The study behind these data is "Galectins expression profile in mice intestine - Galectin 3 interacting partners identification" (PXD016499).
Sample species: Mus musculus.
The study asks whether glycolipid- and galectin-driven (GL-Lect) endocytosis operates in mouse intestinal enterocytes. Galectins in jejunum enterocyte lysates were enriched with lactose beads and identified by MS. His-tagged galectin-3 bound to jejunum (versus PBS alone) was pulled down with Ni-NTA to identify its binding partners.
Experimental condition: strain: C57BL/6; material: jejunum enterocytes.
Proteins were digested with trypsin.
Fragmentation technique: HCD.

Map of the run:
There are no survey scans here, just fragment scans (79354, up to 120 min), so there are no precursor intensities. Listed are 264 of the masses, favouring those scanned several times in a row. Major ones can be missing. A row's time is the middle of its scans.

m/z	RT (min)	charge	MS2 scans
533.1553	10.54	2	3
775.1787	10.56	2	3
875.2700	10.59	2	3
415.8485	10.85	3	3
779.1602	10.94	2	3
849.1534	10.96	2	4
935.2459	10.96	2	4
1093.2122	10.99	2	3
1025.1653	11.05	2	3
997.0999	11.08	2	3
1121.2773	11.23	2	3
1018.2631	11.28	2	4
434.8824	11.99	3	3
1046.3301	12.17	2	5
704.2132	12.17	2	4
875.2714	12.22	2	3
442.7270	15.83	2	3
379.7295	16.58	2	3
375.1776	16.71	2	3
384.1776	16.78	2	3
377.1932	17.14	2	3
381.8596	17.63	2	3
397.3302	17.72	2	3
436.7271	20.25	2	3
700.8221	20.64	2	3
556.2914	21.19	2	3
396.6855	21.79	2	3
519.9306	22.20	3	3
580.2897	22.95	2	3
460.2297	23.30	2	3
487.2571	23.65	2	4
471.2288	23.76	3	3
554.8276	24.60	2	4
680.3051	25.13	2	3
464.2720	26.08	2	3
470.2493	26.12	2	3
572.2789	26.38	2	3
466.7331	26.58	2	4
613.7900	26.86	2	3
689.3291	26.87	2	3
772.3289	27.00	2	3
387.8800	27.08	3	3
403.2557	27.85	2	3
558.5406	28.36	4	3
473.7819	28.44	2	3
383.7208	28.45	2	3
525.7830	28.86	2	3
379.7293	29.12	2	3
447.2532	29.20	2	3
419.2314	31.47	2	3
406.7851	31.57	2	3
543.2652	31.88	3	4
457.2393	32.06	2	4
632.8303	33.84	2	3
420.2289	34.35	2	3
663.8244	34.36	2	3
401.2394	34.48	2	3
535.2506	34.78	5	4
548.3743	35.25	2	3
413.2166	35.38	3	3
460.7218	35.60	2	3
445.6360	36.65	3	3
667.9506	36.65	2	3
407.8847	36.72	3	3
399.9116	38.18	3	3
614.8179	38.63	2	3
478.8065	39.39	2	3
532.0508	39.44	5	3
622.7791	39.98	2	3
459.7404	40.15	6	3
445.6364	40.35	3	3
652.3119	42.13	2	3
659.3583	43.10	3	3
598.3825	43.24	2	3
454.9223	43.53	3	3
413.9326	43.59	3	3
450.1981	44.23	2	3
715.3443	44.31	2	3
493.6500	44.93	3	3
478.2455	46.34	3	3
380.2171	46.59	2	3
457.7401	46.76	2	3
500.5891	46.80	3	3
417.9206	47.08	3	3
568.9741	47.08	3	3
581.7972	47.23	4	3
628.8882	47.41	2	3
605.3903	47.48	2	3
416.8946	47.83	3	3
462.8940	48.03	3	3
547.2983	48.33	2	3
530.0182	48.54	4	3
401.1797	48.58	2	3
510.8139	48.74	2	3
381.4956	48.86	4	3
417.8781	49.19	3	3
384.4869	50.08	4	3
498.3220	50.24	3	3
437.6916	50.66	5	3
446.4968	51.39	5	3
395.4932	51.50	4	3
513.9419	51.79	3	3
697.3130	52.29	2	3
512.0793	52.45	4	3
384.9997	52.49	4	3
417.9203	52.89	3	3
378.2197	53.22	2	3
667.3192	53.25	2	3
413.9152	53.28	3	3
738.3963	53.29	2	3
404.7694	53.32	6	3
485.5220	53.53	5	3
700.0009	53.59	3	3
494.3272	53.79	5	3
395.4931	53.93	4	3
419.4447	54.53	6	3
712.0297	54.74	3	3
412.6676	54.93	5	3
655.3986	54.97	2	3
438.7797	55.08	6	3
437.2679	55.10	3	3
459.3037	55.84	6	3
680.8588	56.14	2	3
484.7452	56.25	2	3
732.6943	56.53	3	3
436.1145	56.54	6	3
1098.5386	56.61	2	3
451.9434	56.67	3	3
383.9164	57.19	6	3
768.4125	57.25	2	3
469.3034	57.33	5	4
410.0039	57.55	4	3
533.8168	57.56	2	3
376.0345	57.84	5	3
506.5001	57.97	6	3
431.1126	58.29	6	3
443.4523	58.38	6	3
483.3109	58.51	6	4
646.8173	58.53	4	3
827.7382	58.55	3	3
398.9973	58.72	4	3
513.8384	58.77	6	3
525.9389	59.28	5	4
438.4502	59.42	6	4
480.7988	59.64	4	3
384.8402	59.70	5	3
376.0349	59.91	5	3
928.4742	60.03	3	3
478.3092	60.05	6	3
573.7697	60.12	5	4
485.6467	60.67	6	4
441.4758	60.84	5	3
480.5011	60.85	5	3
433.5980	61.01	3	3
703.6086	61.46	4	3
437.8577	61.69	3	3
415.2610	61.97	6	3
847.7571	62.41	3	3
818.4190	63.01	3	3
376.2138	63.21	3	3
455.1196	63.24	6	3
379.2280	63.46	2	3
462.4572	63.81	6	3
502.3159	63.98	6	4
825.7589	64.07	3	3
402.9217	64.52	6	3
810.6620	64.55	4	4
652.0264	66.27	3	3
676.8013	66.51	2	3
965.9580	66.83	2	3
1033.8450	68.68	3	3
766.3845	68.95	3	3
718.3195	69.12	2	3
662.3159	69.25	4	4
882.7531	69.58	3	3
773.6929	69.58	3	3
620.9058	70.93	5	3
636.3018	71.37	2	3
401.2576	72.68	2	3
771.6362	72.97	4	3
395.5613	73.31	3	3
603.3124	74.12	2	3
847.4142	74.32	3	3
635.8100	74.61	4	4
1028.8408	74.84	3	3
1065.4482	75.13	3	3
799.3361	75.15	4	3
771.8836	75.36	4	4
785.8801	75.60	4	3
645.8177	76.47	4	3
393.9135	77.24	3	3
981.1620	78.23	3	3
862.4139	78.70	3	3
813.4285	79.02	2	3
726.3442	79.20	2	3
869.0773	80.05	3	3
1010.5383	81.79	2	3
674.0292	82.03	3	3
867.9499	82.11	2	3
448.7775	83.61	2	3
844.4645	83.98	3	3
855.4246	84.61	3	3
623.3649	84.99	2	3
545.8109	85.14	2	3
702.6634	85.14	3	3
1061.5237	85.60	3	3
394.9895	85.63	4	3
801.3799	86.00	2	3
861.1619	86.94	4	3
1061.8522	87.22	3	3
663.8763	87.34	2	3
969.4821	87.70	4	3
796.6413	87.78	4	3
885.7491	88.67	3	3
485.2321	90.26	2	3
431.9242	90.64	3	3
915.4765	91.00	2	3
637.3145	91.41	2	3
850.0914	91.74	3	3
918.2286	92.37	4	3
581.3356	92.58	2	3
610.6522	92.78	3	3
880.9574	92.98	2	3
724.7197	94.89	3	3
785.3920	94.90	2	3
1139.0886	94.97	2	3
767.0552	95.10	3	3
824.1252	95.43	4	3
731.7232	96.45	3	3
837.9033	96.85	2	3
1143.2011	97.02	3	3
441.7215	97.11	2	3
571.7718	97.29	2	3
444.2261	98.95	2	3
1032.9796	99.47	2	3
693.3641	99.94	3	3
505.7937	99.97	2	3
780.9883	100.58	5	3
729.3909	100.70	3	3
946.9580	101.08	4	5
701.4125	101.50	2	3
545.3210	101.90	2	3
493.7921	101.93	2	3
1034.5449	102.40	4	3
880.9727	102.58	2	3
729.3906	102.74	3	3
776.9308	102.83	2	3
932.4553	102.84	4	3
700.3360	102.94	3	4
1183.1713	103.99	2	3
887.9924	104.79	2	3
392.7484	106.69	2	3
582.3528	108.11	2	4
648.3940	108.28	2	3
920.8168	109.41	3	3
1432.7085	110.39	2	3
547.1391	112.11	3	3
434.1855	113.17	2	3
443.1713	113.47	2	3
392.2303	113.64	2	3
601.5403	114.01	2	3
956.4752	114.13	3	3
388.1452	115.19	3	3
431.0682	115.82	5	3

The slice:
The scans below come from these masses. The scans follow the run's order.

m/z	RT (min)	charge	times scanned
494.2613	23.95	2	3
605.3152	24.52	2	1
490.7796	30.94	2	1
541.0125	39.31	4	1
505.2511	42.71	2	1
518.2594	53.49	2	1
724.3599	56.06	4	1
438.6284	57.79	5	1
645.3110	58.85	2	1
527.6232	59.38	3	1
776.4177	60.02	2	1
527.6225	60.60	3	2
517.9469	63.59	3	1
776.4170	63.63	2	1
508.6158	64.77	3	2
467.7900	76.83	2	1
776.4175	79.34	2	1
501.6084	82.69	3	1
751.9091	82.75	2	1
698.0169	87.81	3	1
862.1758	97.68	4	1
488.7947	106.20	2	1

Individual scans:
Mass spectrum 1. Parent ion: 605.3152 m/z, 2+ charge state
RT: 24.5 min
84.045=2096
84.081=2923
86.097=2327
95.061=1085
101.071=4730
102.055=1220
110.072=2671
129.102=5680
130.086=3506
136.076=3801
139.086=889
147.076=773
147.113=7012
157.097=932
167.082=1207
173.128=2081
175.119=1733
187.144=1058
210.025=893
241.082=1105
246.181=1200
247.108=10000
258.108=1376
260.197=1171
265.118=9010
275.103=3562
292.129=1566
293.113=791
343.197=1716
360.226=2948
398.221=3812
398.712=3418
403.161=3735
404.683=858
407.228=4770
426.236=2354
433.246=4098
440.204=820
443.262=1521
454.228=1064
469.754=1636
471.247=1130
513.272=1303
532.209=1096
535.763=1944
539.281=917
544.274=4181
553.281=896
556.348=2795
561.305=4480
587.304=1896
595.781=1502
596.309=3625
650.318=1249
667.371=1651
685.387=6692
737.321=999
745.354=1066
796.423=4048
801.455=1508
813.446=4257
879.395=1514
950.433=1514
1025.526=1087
Fragment assignments: no ion series assigned
Best candidate: not identified

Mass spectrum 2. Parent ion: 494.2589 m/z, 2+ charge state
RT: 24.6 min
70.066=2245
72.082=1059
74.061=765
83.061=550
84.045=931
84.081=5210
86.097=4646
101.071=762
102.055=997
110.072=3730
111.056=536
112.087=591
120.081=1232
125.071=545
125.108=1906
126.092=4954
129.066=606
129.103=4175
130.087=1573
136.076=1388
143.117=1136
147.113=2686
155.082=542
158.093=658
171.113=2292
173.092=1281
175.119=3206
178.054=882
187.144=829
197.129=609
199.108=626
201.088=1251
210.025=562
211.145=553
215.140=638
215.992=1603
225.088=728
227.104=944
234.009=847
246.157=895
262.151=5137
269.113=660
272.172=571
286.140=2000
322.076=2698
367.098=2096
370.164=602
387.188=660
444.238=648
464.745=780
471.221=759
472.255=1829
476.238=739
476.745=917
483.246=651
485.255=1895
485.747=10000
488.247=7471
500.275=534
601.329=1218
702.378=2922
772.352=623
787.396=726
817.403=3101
Fragment assignments:
175.12 → y1 +R
262.15 → y2 +S
488.25 → y4 +EP
601.33 → y5 +L
817.40 → y7 +ES
171.11 → b2 +LG
387.19 → b4 +ES
500.28 → b5 +L
158.09 → y1-17
471.22 → y4-17
143.12 → a2
485.26 → precursor-18^2
485.75 → precursor-17^2
199.11 → int(EP-28)
227.10 → int(EP)
70.07 → imm(P)
84.05 → imm(E-18)
86.10 → imm(L/I)
102.06 → imm(E)
112.09 → imm(R-17)
Best candidate: LGESLEPSR
Confidence in the match: 85%
Next best: LGESLPESR - 5%
The peaks leave doubt about the order of one residue pair.

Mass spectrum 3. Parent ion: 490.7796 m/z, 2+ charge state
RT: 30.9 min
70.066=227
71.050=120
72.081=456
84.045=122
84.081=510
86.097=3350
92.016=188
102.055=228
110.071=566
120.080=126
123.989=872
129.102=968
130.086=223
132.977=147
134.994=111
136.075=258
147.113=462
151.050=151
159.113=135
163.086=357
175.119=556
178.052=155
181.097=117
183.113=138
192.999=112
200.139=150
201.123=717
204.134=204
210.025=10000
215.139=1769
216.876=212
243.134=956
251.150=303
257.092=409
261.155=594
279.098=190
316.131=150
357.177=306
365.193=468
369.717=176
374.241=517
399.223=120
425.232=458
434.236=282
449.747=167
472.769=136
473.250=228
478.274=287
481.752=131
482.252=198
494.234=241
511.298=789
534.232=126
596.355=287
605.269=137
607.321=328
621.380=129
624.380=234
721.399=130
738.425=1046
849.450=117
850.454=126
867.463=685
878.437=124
Fragment assignments:
147.11 → y1 +K
204.13 → y2 +G
261.16 → y3 +G
374.24 → y4 +I
511.30 → y5 +H
624.38 → y6 +I
738.43 → y7 +N
369.72 → y7^2
867.46 → y8 +E
434.24 → y8^2
243.13 → b2 +IE
357.18 → b3 +N
607.32 → b5 +IH
129.10 → y1-18
130.09 → y1-17
721.40 → y7-17
849.45 → y8-18
425.23 → y8-18^2
215.14 → a2
365.19 → int(NIH)
478.27 → int(NIHI)
494.23 → int(ENIH)
84.05 → imm(E-18)
84.08 → imm(K-17)
86.10 → imm(L/I)
102.06 → imm(E)
110.07 → imm(H)
850.45 → y8-18 iso1
Best candidate: IENIHIGGK
Confidence in the match: 99%

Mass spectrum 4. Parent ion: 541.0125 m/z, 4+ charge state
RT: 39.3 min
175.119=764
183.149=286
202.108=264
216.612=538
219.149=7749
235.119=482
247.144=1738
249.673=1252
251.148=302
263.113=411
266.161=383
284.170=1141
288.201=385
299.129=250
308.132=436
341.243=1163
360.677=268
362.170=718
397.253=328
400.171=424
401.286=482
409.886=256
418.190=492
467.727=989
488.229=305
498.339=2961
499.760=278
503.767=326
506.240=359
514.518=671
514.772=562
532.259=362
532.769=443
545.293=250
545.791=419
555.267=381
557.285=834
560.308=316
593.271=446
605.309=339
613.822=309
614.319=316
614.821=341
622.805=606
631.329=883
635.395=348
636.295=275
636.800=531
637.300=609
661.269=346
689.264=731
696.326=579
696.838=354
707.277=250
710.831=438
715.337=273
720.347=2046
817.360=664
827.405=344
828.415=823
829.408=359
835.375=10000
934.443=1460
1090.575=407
Fragment assignments:
284.17 → y2 +HK
397.25 → y3 +L
557.29 → y4 +C(+57.02)
720.35 → y5 +Y
360.68 → y5^2
835.38 → y6 +D
418.19 → y6^2
934.44 → y7 +V
467.73 → y7^2
266.16 → y2-18
817.36 → y6-18
532.26 → y8-18^2
362.17 → int(FVD)
Best candidate: EWTDSFRRFVDYC(+57.02)LHK as its M+2 isotope
Confidence in the match: 90%

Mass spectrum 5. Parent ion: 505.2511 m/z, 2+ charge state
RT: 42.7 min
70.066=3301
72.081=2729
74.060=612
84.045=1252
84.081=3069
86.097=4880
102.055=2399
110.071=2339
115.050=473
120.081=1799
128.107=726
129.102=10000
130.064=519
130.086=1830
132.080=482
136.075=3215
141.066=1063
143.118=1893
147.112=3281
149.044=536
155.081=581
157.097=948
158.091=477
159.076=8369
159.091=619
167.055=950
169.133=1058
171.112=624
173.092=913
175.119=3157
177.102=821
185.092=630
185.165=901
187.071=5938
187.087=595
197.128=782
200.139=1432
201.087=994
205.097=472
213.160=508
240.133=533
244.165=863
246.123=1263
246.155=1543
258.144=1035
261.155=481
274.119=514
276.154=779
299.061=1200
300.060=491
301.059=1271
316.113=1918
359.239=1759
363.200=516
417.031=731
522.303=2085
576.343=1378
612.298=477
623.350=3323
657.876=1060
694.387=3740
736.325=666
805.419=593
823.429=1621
Fragment assignments:
175.12 → y1 +R
246.16 → y2 +A
359.24 → y3 +L
522.30 → y4 +Y
623.35 → y5 +T
694.39 → y6 +A
823.43 → y7 +E
187.07 → b2 +DA
316.11 → b3 +E
158.09 → y1-17
805.42 → y7-18
159.08 → a2
74.06 → imm(T)
84.05 → imm(E-18)
86.10 → imm(L/I)
102.06 → imm(E)
136.08 → imm(Y)
Best candidate: DAEATYLAR
Confidence in the match: 99%

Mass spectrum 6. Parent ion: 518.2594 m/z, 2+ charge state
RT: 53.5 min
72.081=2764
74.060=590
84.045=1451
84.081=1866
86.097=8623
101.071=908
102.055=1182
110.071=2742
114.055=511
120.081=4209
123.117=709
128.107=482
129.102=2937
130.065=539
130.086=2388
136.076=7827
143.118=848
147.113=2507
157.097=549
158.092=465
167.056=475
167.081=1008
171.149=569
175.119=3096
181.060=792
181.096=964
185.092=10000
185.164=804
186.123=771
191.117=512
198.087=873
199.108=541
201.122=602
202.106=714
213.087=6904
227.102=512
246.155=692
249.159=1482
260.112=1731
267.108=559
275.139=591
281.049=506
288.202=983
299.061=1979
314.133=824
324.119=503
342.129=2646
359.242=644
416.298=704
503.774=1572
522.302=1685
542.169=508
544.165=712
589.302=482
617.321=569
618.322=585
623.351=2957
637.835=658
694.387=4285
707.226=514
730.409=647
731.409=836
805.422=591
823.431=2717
Compared with scan 5, the neutral mass is about 26.02 Da heavier. Recurring here: that scan's y1, y2, y3, y4, y5, y6 and y7. Shifted by that mass: that scan's b2 to 213.09, b3 to 342.13.
Fragment assignments:
175.12 → y1 +R
246.16 → y2 +A
359.24 → y3 +L
522.30 → y4 +Y
623.35 → y5 +T
694.39 → y6 +A
823.43 → y7 +E
213.09 → b2 +(+26.02)-DA
342.13 → b3 +E
158.09 → y1-17
805.42 → y7-18
324.12 → b3-18
114.06 → a1
185.09 → a2
314.13 → a3
74.06 → imm(T)
84.05 → imm(E-18)
86.10 → imm(L/I)
102.06 → imm(E)
136.08 → imm(Y)
Best candidate: (+26.02)-DAEATYLAR
Confidence in the match: 75%

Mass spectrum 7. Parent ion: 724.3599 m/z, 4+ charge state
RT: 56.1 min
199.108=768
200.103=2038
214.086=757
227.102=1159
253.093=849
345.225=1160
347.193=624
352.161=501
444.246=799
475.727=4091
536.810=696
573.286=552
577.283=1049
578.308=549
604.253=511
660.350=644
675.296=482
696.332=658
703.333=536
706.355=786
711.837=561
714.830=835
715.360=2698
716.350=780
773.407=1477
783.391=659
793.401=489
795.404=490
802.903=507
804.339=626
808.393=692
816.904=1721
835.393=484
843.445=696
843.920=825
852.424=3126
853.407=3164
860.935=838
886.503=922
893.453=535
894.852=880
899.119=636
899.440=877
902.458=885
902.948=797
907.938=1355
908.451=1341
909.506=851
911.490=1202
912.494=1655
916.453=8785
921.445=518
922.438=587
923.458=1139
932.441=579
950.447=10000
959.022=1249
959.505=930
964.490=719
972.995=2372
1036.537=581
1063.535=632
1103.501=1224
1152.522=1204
Fragment assignments:
347.19 → y3 +AEK
577.28 → y5 +TE
950.45 → y8 +PEF
475.73 → y8^2
1063.54 → y9 +L
843.45 → y15^2
923.46 → y16^2 +C(+57.02)
899.12 → y23^3
200.10 → b2 +AQ
578.31 → b5 +IQH
793.40 → b7 +TN
711.84 → b12^2
816.90 → b14^2 +PL
852.42 → b15^2 +A
916.45 → b16^2 +Q
973.00 → b17^2 +L
932.44 → y8-18
808.39 → b14-17^2
907.94 → b16-17^2
964.49 → b17-17^2
199.11 → int(PE-28)
227.10 → int(PE)
675.30 → int(PEFTEA)
Best candidate: AQIQHTNQQC(+57.02)GRPLAQLPEFTEAEK
Confidence in the match: 99%

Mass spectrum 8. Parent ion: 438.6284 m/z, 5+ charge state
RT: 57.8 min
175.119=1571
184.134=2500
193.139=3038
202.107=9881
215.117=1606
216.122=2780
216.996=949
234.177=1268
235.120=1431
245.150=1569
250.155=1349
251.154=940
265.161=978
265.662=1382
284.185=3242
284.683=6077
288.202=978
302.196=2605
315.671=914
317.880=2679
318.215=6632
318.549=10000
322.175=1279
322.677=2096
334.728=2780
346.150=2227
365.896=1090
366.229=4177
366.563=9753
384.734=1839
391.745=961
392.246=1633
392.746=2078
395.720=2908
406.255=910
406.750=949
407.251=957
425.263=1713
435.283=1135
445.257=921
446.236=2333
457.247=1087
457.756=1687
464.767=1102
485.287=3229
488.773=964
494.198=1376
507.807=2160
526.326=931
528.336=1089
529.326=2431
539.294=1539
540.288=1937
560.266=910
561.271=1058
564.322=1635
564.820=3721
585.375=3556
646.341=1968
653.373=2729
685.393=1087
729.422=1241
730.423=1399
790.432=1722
Fragment assignments:
175.12 → y1 +R
288.20 → y2 +L
425.26 → y3 +H
540.29 → y4 +D
653.37 → y5 +L
790.43 → y6 +H
395.72 → y6^2
445.26 → y7^2 +V
488.77 → y8^2 +S
539.29 → y9^2 +T
646.34 → y11^2 +DV
235.12 → b2 +HP
494.20 → b5 +GDS
407.25 → y3-18
Best candidate: HPGDSIYKDVTSVHLDHLR
Confidence in the match: 90%

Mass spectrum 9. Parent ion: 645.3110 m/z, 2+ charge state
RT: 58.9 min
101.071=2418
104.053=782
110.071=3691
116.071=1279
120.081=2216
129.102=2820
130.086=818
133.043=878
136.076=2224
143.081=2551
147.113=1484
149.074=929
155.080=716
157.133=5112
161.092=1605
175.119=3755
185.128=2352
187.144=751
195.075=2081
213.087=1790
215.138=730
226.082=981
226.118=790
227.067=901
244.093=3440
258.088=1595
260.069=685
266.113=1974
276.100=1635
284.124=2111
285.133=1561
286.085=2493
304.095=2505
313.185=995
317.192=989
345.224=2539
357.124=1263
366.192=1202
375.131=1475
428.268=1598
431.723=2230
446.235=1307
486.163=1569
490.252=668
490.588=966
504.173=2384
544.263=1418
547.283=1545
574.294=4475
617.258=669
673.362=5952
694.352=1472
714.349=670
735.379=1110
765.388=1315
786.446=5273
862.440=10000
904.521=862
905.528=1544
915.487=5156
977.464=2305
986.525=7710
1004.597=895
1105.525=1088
Fragment assignments:
175.12 → y1 +R
317.19 → y3 +AA
446.24 → y4 +E
574.29 → y5 +Q
673.36 → y6 +V
786.45 → y7 +L
915.49 → y8 +E
986.53 → y9 +A
304.10 → b2 +(+42.01)-TC(+57.02)
375.13 → b3 +A
504.17 → b4 +E
617.26 → b5 +L
286.09 → b2-18
357.12 → b3-18
486.16 → b4-18
116.07 → a1
276.10 → a2
101.07 → imm(Q)
133.04 → imm(C(cam))
Best candidate: (+42.01)-TC(+57.02)AELVQEAAR
Confidence in the match: 85%

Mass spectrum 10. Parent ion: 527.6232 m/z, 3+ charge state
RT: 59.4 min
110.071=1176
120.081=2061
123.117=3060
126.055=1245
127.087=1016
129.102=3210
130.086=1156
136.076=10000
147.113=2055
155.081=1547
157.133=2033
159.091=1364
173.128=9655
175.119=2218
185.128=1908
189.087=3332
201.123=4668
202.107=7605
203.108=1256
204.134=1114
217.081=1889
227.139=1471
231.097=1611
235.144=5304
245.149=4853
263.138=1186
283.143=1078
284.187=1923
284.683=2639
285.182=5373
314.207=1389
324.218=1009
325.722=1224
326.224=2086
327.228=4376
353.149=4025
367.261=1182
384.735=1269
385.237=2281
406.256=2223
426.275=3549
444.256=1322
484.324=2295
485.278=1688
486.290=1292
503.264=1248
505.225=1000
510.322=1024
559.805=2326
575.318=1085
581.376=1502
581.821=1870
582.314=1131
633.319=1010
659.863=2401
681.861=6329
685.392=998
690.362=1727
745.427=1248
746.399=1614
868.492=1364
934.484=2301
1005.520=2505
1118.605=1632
Fragment assignments:
147.11 → y1 +K
204.13 → y2 +G
505.23 → y4 +D(+57.02)E
633.32 → y5 +K
746.40 → y6 +L
934.48 → y8 +ST
1005.52 → y9 +A
503.26 → y9^2
1118.61 → y10 +L
559.81 → y10^2
659.86 → y12^2 +SI
263.14 → b2 +VY
129.10 → y1-18
130.09 → y1-17
235.14 → a2
314.21 → int(SIL)
136.08 → imm(Y)
Best candidate: VYSILASTLKD(+57.02)EGK
Confidence in the match: 35%
Next best: VYSILASTLKDE(+57.02)GK - 35%
Localization is not certain.

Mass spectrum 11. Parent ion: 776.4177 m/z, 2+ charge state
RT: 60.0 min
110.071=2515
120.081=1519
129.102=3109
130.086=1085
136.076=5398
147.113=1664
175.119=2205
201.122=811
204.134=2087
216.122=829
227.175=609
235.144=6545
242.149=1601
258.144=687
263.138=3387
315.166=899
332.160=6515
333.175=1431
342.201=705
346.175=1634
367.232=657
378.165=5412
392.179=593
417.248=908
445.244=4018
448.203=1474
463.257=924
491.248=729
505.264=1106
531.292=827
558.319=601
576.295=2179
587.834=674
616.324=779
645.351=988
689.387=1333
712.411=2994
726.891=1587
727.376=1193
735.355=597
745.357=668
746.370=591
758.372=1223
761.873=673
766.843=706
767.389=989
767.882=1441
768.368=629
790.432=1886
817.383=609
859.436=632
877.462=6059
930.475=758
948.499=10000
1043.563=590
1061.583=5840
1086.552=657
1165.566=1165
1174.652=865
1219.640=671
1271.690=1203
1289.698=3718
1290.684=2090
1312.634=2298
Fragment assignments:
147.11 → y1 +K
204.13 → y2 +G
333.18 → y3 +E
448.20 → y4 +D
576.30 → y5 +K
689.39 → y6 +L
790.43 → y7 +T
877.46 → y8 +S
948.50 → y9 +A
1061.58 → y10 +L
531.29 → y10^2
1174.65 → y11 +I
587.83 → y11^2
1289.70 → y12 +S(+27.99)
645.35 → y12^2
726.89 → y13^2 +Y
263.14 → b2 +VY
378.17 → b3 +S(+27.99)
491.25 → b4 +I
1219.64 → b11
129.10 → y1-18
130.09 → y1-17
315.17 → y3-18
859.44 → y8-18
930.48 → y9-18
1043.56 → y10-18
1271.69 → y12-18
235.14 → a2
463.26 → a4
227.18 → int(IL)
342.20 → int(S(+27.99)IL)
392.18 → int(YS(+27.99)I)
505.26 → int(YS(+27.99)IL)
136.08 → imm(Y)
Best candidate: VYS(+27.99)ILASTLKDEGK
Confidence in the match: 90%

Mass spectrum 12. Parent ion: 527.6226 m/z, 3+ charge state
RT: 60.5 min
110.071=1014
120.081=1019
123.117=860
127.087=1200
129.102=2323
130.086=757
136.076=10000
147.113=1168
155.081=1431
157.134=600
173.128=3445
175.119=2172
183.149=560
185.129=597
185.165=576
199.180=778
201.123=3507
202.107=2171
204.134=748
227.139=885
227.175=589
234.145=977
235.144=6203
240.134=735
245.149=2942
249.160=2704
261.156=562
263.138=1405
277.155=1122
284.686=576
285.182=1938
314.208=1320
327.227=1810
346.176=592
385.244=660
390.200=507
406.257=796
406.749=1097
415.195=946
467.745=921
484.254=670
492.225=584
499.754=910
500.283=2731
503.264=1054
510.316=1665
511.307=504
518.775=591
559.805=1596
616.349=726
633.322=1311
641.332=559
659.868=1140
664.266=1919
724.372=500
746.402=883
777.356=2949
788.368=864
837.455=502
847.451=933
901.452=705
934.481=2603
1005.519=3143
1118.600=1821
Compared with scan 11, this peptide measures about 29.03 Da heavier. The peaks in common include scan 11's b2, y1 and y2. Shifted by that mass, divided by the ion's charge: that scan's y12^2 to 659.87.
Fragment assignments:
147.11 → y1 +K
204.13 → y2 +G
390.20 → y3 +E(+57.02)
633.32 → y5 +KD
746.40 → y6 +L
847.45 → y7 +T
934.48 → y8 +S
467.75 → y8^2
1005.52 → y9 +A
503.26 → y9^2
1118.60 → y10 +L
559.81 → y10^2
616.35 → y11^2 +I
659.87 → y12^2 +S
263.14 → b2 +VY
129.10 → y1-18
130.09 → y1-17
235.14 → a2
314.21 → int(SIL)
385.24 → int(SILA)
136.08 → imm(Y)
Best candidate: VYSILASTLKDE(+57.02)GK
Confidence in the match: 60%
Next best: VYSILASTLKD(+57.02)EGK - 5%
Localization is not certain.

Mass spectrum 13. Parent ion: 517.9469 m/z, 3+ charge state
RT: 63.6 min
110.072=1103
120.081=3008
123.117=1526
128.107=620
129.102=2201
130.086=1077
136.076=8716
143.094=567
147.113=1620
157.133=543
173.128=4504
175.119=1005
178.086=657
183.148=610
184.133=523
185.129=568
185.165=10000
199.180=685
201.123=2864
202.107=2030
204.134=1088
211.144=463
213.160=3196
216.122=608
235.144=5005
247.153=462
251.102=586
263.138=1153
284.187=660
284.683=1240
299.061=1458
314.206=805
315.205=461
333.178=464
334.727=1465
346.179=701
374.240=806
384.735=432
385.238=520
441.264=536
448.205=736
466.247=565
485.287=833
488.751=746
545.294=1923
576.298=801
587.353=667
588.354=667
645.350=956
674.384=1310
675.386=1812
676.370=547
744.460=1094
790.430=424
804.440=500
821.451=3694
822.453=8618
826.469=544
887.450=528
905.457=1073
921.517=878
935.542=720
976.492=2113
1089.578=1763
Same neutral mass as scan 11, at another charge, but 4 min later. A modification may sit on another residue here, which would move the fragments between the two sites. Recurring here: scan 11's b2, y1, y2, y3, y4, y5, y7 and y12^2.
Fragment assignments:
147.11 → y1 +K
204.13 → y2 +G
333.18 → y3 +E
448.21 → y4 +D
576.30 → y5 +K
790.43 → y7 +TL
905.46 → y8 +S(+27.99)
976.49 → y9 +A
488.75 → y9^2
1089.58 → y10 +L
545.29 → y10^2
645.35 → y12^2 +SI
263.14 → b2 +VY
129.10 → y1-18
130.09 → y1-17
887.45 → y8-18
235.14 → a2
314.21 → int(SIL)
136.08 → imm(Y)
Best candidate: VYSILAS(+27.99)TLKDEGK
Confidence in the match: 90%

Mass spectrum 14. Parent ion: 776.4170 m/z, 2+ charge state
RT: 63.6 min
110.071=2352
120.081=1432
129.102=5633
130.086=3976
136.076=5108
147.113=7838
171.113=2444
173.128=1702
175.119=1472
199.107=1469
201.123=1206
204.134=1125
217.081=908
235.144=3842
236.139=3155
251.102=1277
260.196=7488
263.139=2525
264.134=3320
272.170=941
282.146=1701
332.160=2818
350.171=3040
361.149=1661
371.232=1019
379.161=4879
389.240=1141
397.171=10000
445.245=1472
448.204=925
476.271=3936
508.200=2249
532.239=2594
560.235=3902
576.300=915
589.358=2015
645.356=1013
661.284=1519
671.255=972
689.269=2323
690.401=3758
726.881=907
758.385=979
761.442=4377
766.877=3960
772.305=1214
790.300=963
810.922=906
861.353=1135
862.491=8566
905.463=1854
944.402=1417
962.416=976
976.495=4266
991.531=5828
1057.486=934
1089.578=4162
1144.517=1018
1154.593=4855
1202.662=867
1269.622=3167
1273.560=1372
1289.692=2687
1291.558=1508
Same neutral mass as scan 13, in a different charge state and at about the same time. Recurring here: scan 13's y1, y2, y4, y5, y8, y9, y10 and y12^2.
Fragment assignments:
147.11 → y1 +K
204.13 → y2 +G
448.20 → y4 +DE
576.30 → y5 +K
905.46 → y8 +S(+27.99)TL
976.50 → y9 +A
1089.58 → y10 +L
1202.66 → y11 +I
1289.69 → y12 +S
645.36 → y12^2
726.88 → y13^2 +Y
263.14 → b2 +VY
350.17 → b3 +S
129.10 → y1-18
130.09 → y1-17
332.16 → b3-18
445.25 → b4-18
235.14 → a2
136.08 → imm(Y)
Best candidate: VYSILAS(+27.99)TLKDEGK
Confidence in the match: 80%
Next best: VYSILAST(+27.99)LKDEGK - 10%
Localization is not certain.

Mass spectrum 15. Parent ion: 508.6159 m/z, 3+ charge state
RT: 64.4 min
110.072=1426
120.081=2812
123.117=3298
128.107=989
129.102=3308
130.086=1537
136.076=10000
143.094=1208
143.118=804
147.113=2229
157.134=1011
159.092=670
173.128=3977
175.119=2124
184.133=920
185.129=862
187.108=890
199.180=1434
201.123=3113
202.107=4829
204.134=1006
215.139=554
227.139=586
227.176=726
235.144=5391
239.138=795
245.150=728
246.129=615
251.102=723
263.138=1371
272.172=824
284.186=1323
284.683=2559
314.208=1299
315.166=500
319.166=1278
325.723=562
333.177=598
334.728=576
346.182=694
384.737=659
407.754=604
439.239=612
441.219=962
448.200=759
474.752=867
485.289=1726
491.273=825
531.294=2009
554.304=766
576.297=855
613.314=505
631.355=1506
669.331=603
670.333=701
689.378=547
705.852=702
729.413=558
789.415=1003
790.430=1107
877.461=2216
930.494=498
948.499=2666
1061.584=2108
Against scan 13, this peptide measures about 27.99 Da lighter. Shared peaks include scan 13's b2, y1, y2, y3, y4, y5 and y7. Shifted by that mass, divided by the ion's charge: scan 13's y8 to 877.46, y9 to 948.50, y9^2 to 474.75, y10 to 1061.58, y10^2 to 531.29.
Fragment assignments:
147.11 → y1 +K
204.13 → y2 +G
333.18 → y3 +E
448.20 → y4 +D
576.30 → y5 +K
689.38 → y6 +L
790.43 → y7 +T
877.46 → y8 +S
439.24 → y8^2
948.50 → y9 +A
474.75 → y9^2
1061.58 → y10 +L
531.29 → y10^2
631.36 → y12^2 +SI
263.14 → b2 +VY
129.10 → y1-18
130.09 → y1-17
187.11 → y2-17
315.17 → y3-18
930.49 → y9-18
235.14 → a2
157.13 → int(LA-28)
173.13 → int(SI-28)
185.13 → int(LA)
199.18 → int(IL-28)
201.12 → int(SI)
215.14 → int(TL)
227.18 → int(IL)
251.10 → int(YS)
314.21 → int(SIL)
136.08 → imm(Y)
Best candidate: VYSILASTLKDEGK
Confidence in the match: 99%

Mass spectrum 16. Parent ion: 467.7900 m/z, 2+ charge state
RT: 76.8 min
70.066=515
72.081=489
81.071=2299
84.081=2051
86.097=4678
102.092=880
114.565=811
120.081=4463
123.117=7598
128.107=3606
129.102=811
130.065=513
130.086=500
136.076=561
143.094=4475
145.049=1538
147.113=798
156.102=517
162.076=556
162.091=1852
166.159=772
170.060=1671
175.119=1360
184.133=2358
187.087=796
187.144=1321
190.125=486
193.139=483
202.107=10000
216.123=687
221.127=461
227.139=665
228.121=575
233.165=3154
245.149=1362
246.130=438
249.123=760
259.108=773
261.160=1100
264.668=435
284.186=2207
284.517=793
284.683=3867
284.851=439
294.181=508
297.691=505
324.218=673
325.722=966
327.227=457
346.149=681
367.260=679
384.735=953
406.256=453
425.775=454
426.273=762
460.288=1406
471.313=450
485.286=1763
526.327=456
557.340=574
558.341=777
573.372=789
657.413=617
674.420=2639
Fragment assignments:
175.12 → y1 +R
460.29 → y4 +TAL
573.37 → y5 +L
674.42 → y6 +T
261.16 → b2 +LF
233.17 → a2
86.10 → imm(L/I)
120.08 → imm(F)
Best candidate: LFTLTALR
Confidence in the match: 99%

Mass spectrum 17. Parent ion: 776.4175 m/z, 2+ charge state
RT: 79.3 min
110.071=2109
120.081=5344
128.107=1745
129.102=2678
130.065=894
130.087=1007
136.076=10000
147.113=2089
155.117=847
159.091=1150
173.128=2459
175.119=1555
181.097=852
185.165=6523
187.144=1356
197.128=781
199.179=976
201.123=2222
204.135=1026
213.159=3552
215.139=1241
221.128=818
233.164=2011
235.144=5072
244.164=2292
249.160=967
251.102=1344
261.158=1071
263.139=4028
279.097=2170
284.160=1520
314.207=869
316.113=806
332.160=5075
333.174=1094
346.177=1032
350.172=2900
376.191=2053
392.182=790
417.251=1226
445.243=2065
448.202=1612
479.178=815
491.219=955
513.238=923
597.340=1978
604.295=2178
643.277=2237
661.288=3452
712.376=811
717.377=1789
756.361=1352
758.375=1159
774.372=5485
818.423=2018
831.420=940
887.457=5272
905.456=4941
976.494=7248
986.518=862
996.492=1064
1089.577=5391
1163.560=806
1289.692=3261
Same precursor as scan 11, but 19 min later. A modification may sit on another residue here, which would move the fragments between the two sites. Shared peaks include scan 11's b2, y1, y2, y3, y4 and y12.
Fragment assignments:
147.11 → y1 +K
204.14 → y2 +G
333.17 → y3 +E
448.20 → y4 +D
604.30 → y5 +K(+27.99)
717.38 → y6 +L
818.42 → y7 +T
905.46 → y8 +S
976.49 → y9 +A
1089.58 → y10 +L
1289.69 → y12 +SI
263.14 → b2 +VY
350.17 → b3 +S
129.10 → y1-18
130.09 → y1-17
332.16 → b3-18
445.24 → b4-18
235.14 → a2
173.13 → int(SI-28)
187.14 → int(TL-28)
197.13 → int(TL-18)
201.12 → int(SI)
215.14 → int(TL)
251.10 → int(YS)
314.21 → int(SIL)
136.08 → imm(Y)
Best candidate: VYSILASTLK(+27.99)DEGK
Confidence in the match: 90%

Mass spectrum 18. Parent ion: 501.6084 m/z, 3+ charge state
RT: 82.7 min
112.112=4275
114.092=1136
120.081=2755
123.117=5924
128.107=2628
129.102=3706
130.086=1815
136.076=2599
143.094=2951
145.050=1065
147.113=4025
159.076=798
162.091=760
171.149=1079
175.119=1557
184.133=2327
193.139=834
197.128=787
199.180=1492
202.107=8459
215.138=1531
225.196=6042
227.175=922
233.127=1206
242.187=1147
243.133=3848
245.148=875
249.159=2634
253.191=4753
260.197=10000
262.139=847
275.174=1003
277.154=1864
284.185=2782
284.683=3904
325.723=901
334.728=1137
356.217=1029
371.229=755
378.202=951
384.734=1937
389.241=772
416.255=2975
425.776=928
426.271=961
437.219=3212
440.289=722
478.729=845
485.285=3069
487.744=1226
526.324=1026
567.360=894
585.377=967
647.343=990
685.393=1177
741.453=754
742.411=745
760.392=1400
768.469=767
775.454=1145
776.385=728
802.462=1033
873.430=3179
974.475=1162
Fragment assignments:
147.11 → y1 +K
262.14 → y2 +D
776.39 → y6
873.43 → y7 +P
437.22 → y7^2
974.48 → y8 +T
487.74 → y8^2
253.19 → b2 +(+26.02)-IL
416.26 → b3 +Y
129.10 → y1-18
130.09 → y1-17
112.11 → a1
225.20 → a2
378.20 → int(YLT)
136.08 → imm(Y)
Best candidate: (+26.02)-ILYLTPEQEKDK
Confidence in the match: 85%

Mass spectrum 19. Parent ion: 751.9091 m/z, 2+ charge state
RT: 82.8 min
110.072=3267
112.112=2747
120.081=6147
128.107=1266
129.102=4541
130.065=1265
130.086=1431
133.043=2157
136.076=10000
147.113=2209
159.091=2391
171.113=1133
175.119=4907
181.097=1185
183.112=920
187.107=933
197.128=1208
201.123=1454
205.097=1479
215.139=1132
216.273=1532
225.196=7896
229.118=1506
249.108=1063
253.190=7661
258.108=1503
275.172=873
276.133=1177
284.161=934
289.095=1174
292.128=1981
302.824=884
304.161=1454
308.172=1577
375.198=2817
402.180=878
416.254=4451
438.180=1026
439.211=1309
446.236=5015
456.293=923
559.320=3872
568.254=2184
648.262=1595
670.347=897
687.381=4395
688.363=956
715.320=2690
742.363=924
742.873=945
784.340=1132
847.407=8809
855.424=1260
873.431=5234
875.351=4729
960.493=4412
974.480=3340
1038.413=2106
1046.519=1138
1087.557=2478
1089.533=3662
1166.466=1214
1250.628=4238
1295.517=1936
Fragment assignments:
147.11 → y1 +K
873.43 → y7
974.48 → y8 +T
1087.56 → y9 +L
1250.63 → y10 +Y
253.19 → b2 +(+26.02)-IL
416.25 → b3 +Y
129.10 → y1-18
130.09 → y1-17
855.42 → y7-18
670.35 → b11-17^2
112.11 → a1
225.20 → a2
136.08 → imm(Y)
Best candidate: (+26.02)-ILYLTPEQEKDK
Confidence in the match: 35%

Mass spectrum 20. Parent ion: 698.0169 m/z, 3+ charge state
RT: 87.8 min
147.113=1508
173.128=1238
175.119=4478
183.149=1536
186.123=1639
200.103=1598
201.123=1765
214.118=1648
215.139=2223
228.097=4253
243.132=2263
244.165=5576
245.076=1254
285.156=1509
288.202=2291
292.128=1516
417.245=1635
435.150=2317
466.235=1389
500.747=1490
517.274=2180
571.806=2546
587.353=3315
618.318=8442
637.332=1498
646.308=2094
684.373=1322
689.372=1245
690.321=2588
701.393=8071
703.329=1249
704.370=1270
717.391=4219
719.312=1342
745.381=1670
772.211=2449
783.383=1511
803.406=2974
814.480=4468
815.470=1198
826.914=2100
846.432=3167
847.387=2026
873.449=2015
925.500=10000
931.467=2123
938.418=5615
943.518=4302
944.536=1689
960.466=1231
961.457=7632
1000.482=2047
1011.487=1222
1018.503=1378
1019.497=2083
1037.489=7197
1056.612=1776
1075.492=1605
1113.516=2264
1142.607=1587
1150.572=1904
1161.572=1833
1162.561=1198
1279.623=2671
Fragment assignments:
175.12 → y1 +R
517.27 → y4 +NLD
618.32 → y5 +T
717.39 → y6 +V
846.43 → y7 +E
961.46 → y8 +D
1161.57 → y10 +SL
228.10 → b2 +(+26.02)-SN
690.32 → b6
803.41 → b7 +I
931.47 → b8 +Q
466.24 → b8^2
1018.50 → b9 +S
1000.48 → b9-18
500.75 → b9-18^2
200.10 → a2
704.37 → int(PVHEIQ)
Best candidate: (+26.02)-SNPVHEIQSLDEVTNLDR
Confidence in the match: 70%

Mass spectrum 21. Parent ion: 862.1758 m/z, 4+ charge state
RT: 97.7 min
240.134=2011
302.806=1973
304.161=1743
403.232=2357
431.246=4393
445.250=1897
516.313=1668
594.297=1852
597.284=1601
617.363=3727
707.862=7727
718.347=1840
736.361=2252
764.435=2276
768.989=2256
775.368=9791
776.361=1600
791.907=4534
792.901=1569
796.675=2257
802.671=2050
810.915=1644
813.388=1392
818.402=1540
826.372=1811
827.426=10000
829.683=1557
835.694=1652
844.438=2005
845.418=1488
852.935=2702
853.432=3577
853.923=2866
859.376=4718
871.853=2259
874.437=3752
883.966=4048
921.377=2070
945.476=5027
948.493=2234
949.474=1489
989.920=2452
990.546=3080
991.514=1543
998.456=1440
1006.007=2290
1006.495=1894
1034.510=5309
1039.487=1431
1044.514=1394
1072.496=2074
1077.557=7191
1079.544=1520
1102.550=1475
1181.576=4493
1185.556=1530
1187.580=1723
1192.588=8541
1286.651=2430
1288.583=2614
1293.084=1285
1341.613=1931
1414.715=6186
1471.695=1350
Fragment assignments:
304.16 → y2 +ER
403.23 → y3 +V
516.31 → y4 +L
617.36 → y5 +T
764.44 → y6 +F
431.25 → y7^2 +P
1077.56 → y9 +SE
1192.59 → y10 +D
718.35 → y12^2 +GW
1187.58 → b10
594.30 → b10^2
1286.65 → b11 +V
1414.72 → b12 +Q
707.86 → b12^2
791.91 → b14^2 +PA
827.43 → b15^2 +A
883.97 → b16^2 +L
948.49 → b17^2 +E
1006.01 → b18^2 +D
1034.51 → b19^2 +G
1341.61 → b24^2
240.13 → int(PAA)
597.28 → int(PAALED)
Best candidate: KTVC(+57.02)IYGHLDVQPAALEDGWDSEPFTLVER
Confidence in the match: 99%

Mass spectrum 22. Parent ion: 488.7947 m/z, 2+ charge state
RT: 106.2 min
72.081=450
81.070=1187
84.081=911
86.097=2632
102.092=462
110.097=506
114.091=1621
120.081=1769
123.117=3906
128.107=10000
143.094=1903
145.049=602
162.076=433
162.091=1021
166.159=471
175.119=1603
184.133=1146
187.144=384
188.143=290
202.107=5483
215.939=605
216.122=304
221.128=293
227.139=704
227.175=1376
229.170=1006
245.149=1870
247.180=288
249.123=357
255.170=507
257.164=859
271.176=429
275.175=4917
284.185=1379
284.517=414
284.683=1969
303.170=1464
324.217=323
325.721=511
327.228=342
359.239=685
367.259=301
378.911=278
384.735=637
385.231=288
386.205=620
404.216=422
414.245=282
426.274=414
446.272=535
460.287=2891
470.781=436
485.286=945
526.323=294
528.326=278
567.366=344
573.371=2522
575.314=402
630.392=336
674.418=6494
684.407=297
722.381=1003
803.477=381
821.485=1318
Compared with scan 16, the neutral mass is about 42.01 Da heavier. The peaks in common include that scan's y1, y4, y5 and y6. Moved by the same mass: scan 16's b2 to 303.17.
Fragment assignments:
175.12 → y1 +R
359.24 → y3 +AL
460.29 → y4 +T
573.37 → y5 +L
674.42 → y6 +T
821.49 → y7 +F
303.17 → b2 +(+42.01)-LF
404.22 → b3 +T
271.18 → y2-17
803.48 → y7-18
386.21 → b3-18
128.11 → a1
275.18 → a2
221.13 → int(FT-28)
249.12 → int(FT)
86.10 → imm(L/I)
120.08 → imm(F)
Best candidate: (+42.01)-LFTLTALR
Confidence in the match: 85%

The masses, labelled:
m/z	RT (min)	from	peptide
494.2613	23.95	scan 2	LGESLEPSR
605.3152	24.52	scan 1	unknown
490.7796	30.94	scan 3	IENIHIGGK
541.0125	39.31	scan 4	EWTDSFRRFVDYC(+57.02)LHK as its M+2 isotope
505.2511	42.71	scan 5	DAEATYLAR
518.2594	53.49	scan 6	(+26.02)-DAEATYLAR (uncertain)
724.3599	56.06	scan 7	AQIQHTNQQC(+57.02)GRPLAQLPEFTEAEK
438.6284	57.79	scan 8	HPGDSIYKDVTSVHLDHLR
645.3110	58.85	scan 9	(+42.01)-TC(+57.02)AELVQEAAR
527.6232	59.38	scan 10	VYSILASTLKD(+57.02)EGK (only a guess)
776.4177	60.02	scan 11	VYS(+27.99)ILASTLKDEGK
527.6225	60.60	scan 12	VYSILASTLKDE(+57.02)GK (uncertain)
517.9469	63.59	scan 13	VYSILAS(+27.99)TLKDEGK
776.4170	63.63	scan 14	VYSILAS(+27.99)TLKDEGK (site uncertain)
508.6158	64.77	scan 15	VYSILASTLKDEGK
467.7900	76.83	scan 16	LFTLTALR
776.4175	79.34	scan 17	VYSILASTLK(+27.99)DEGK
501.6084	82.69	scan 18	(+26.02)-ILYLTPEQEKDK
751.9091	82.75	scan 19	(+26.02)-ILYLTPEQEKDK (only a guess)
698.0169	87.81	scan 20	(+26.02)-SNPVHEIQSLDEVTNLDR (uncertain)
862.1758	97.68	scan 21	KTVC(+57.02)IYGHLDVQPAALEDGWDSEPFTLVER
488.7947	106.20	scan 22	(+42.01)-LFTLTALR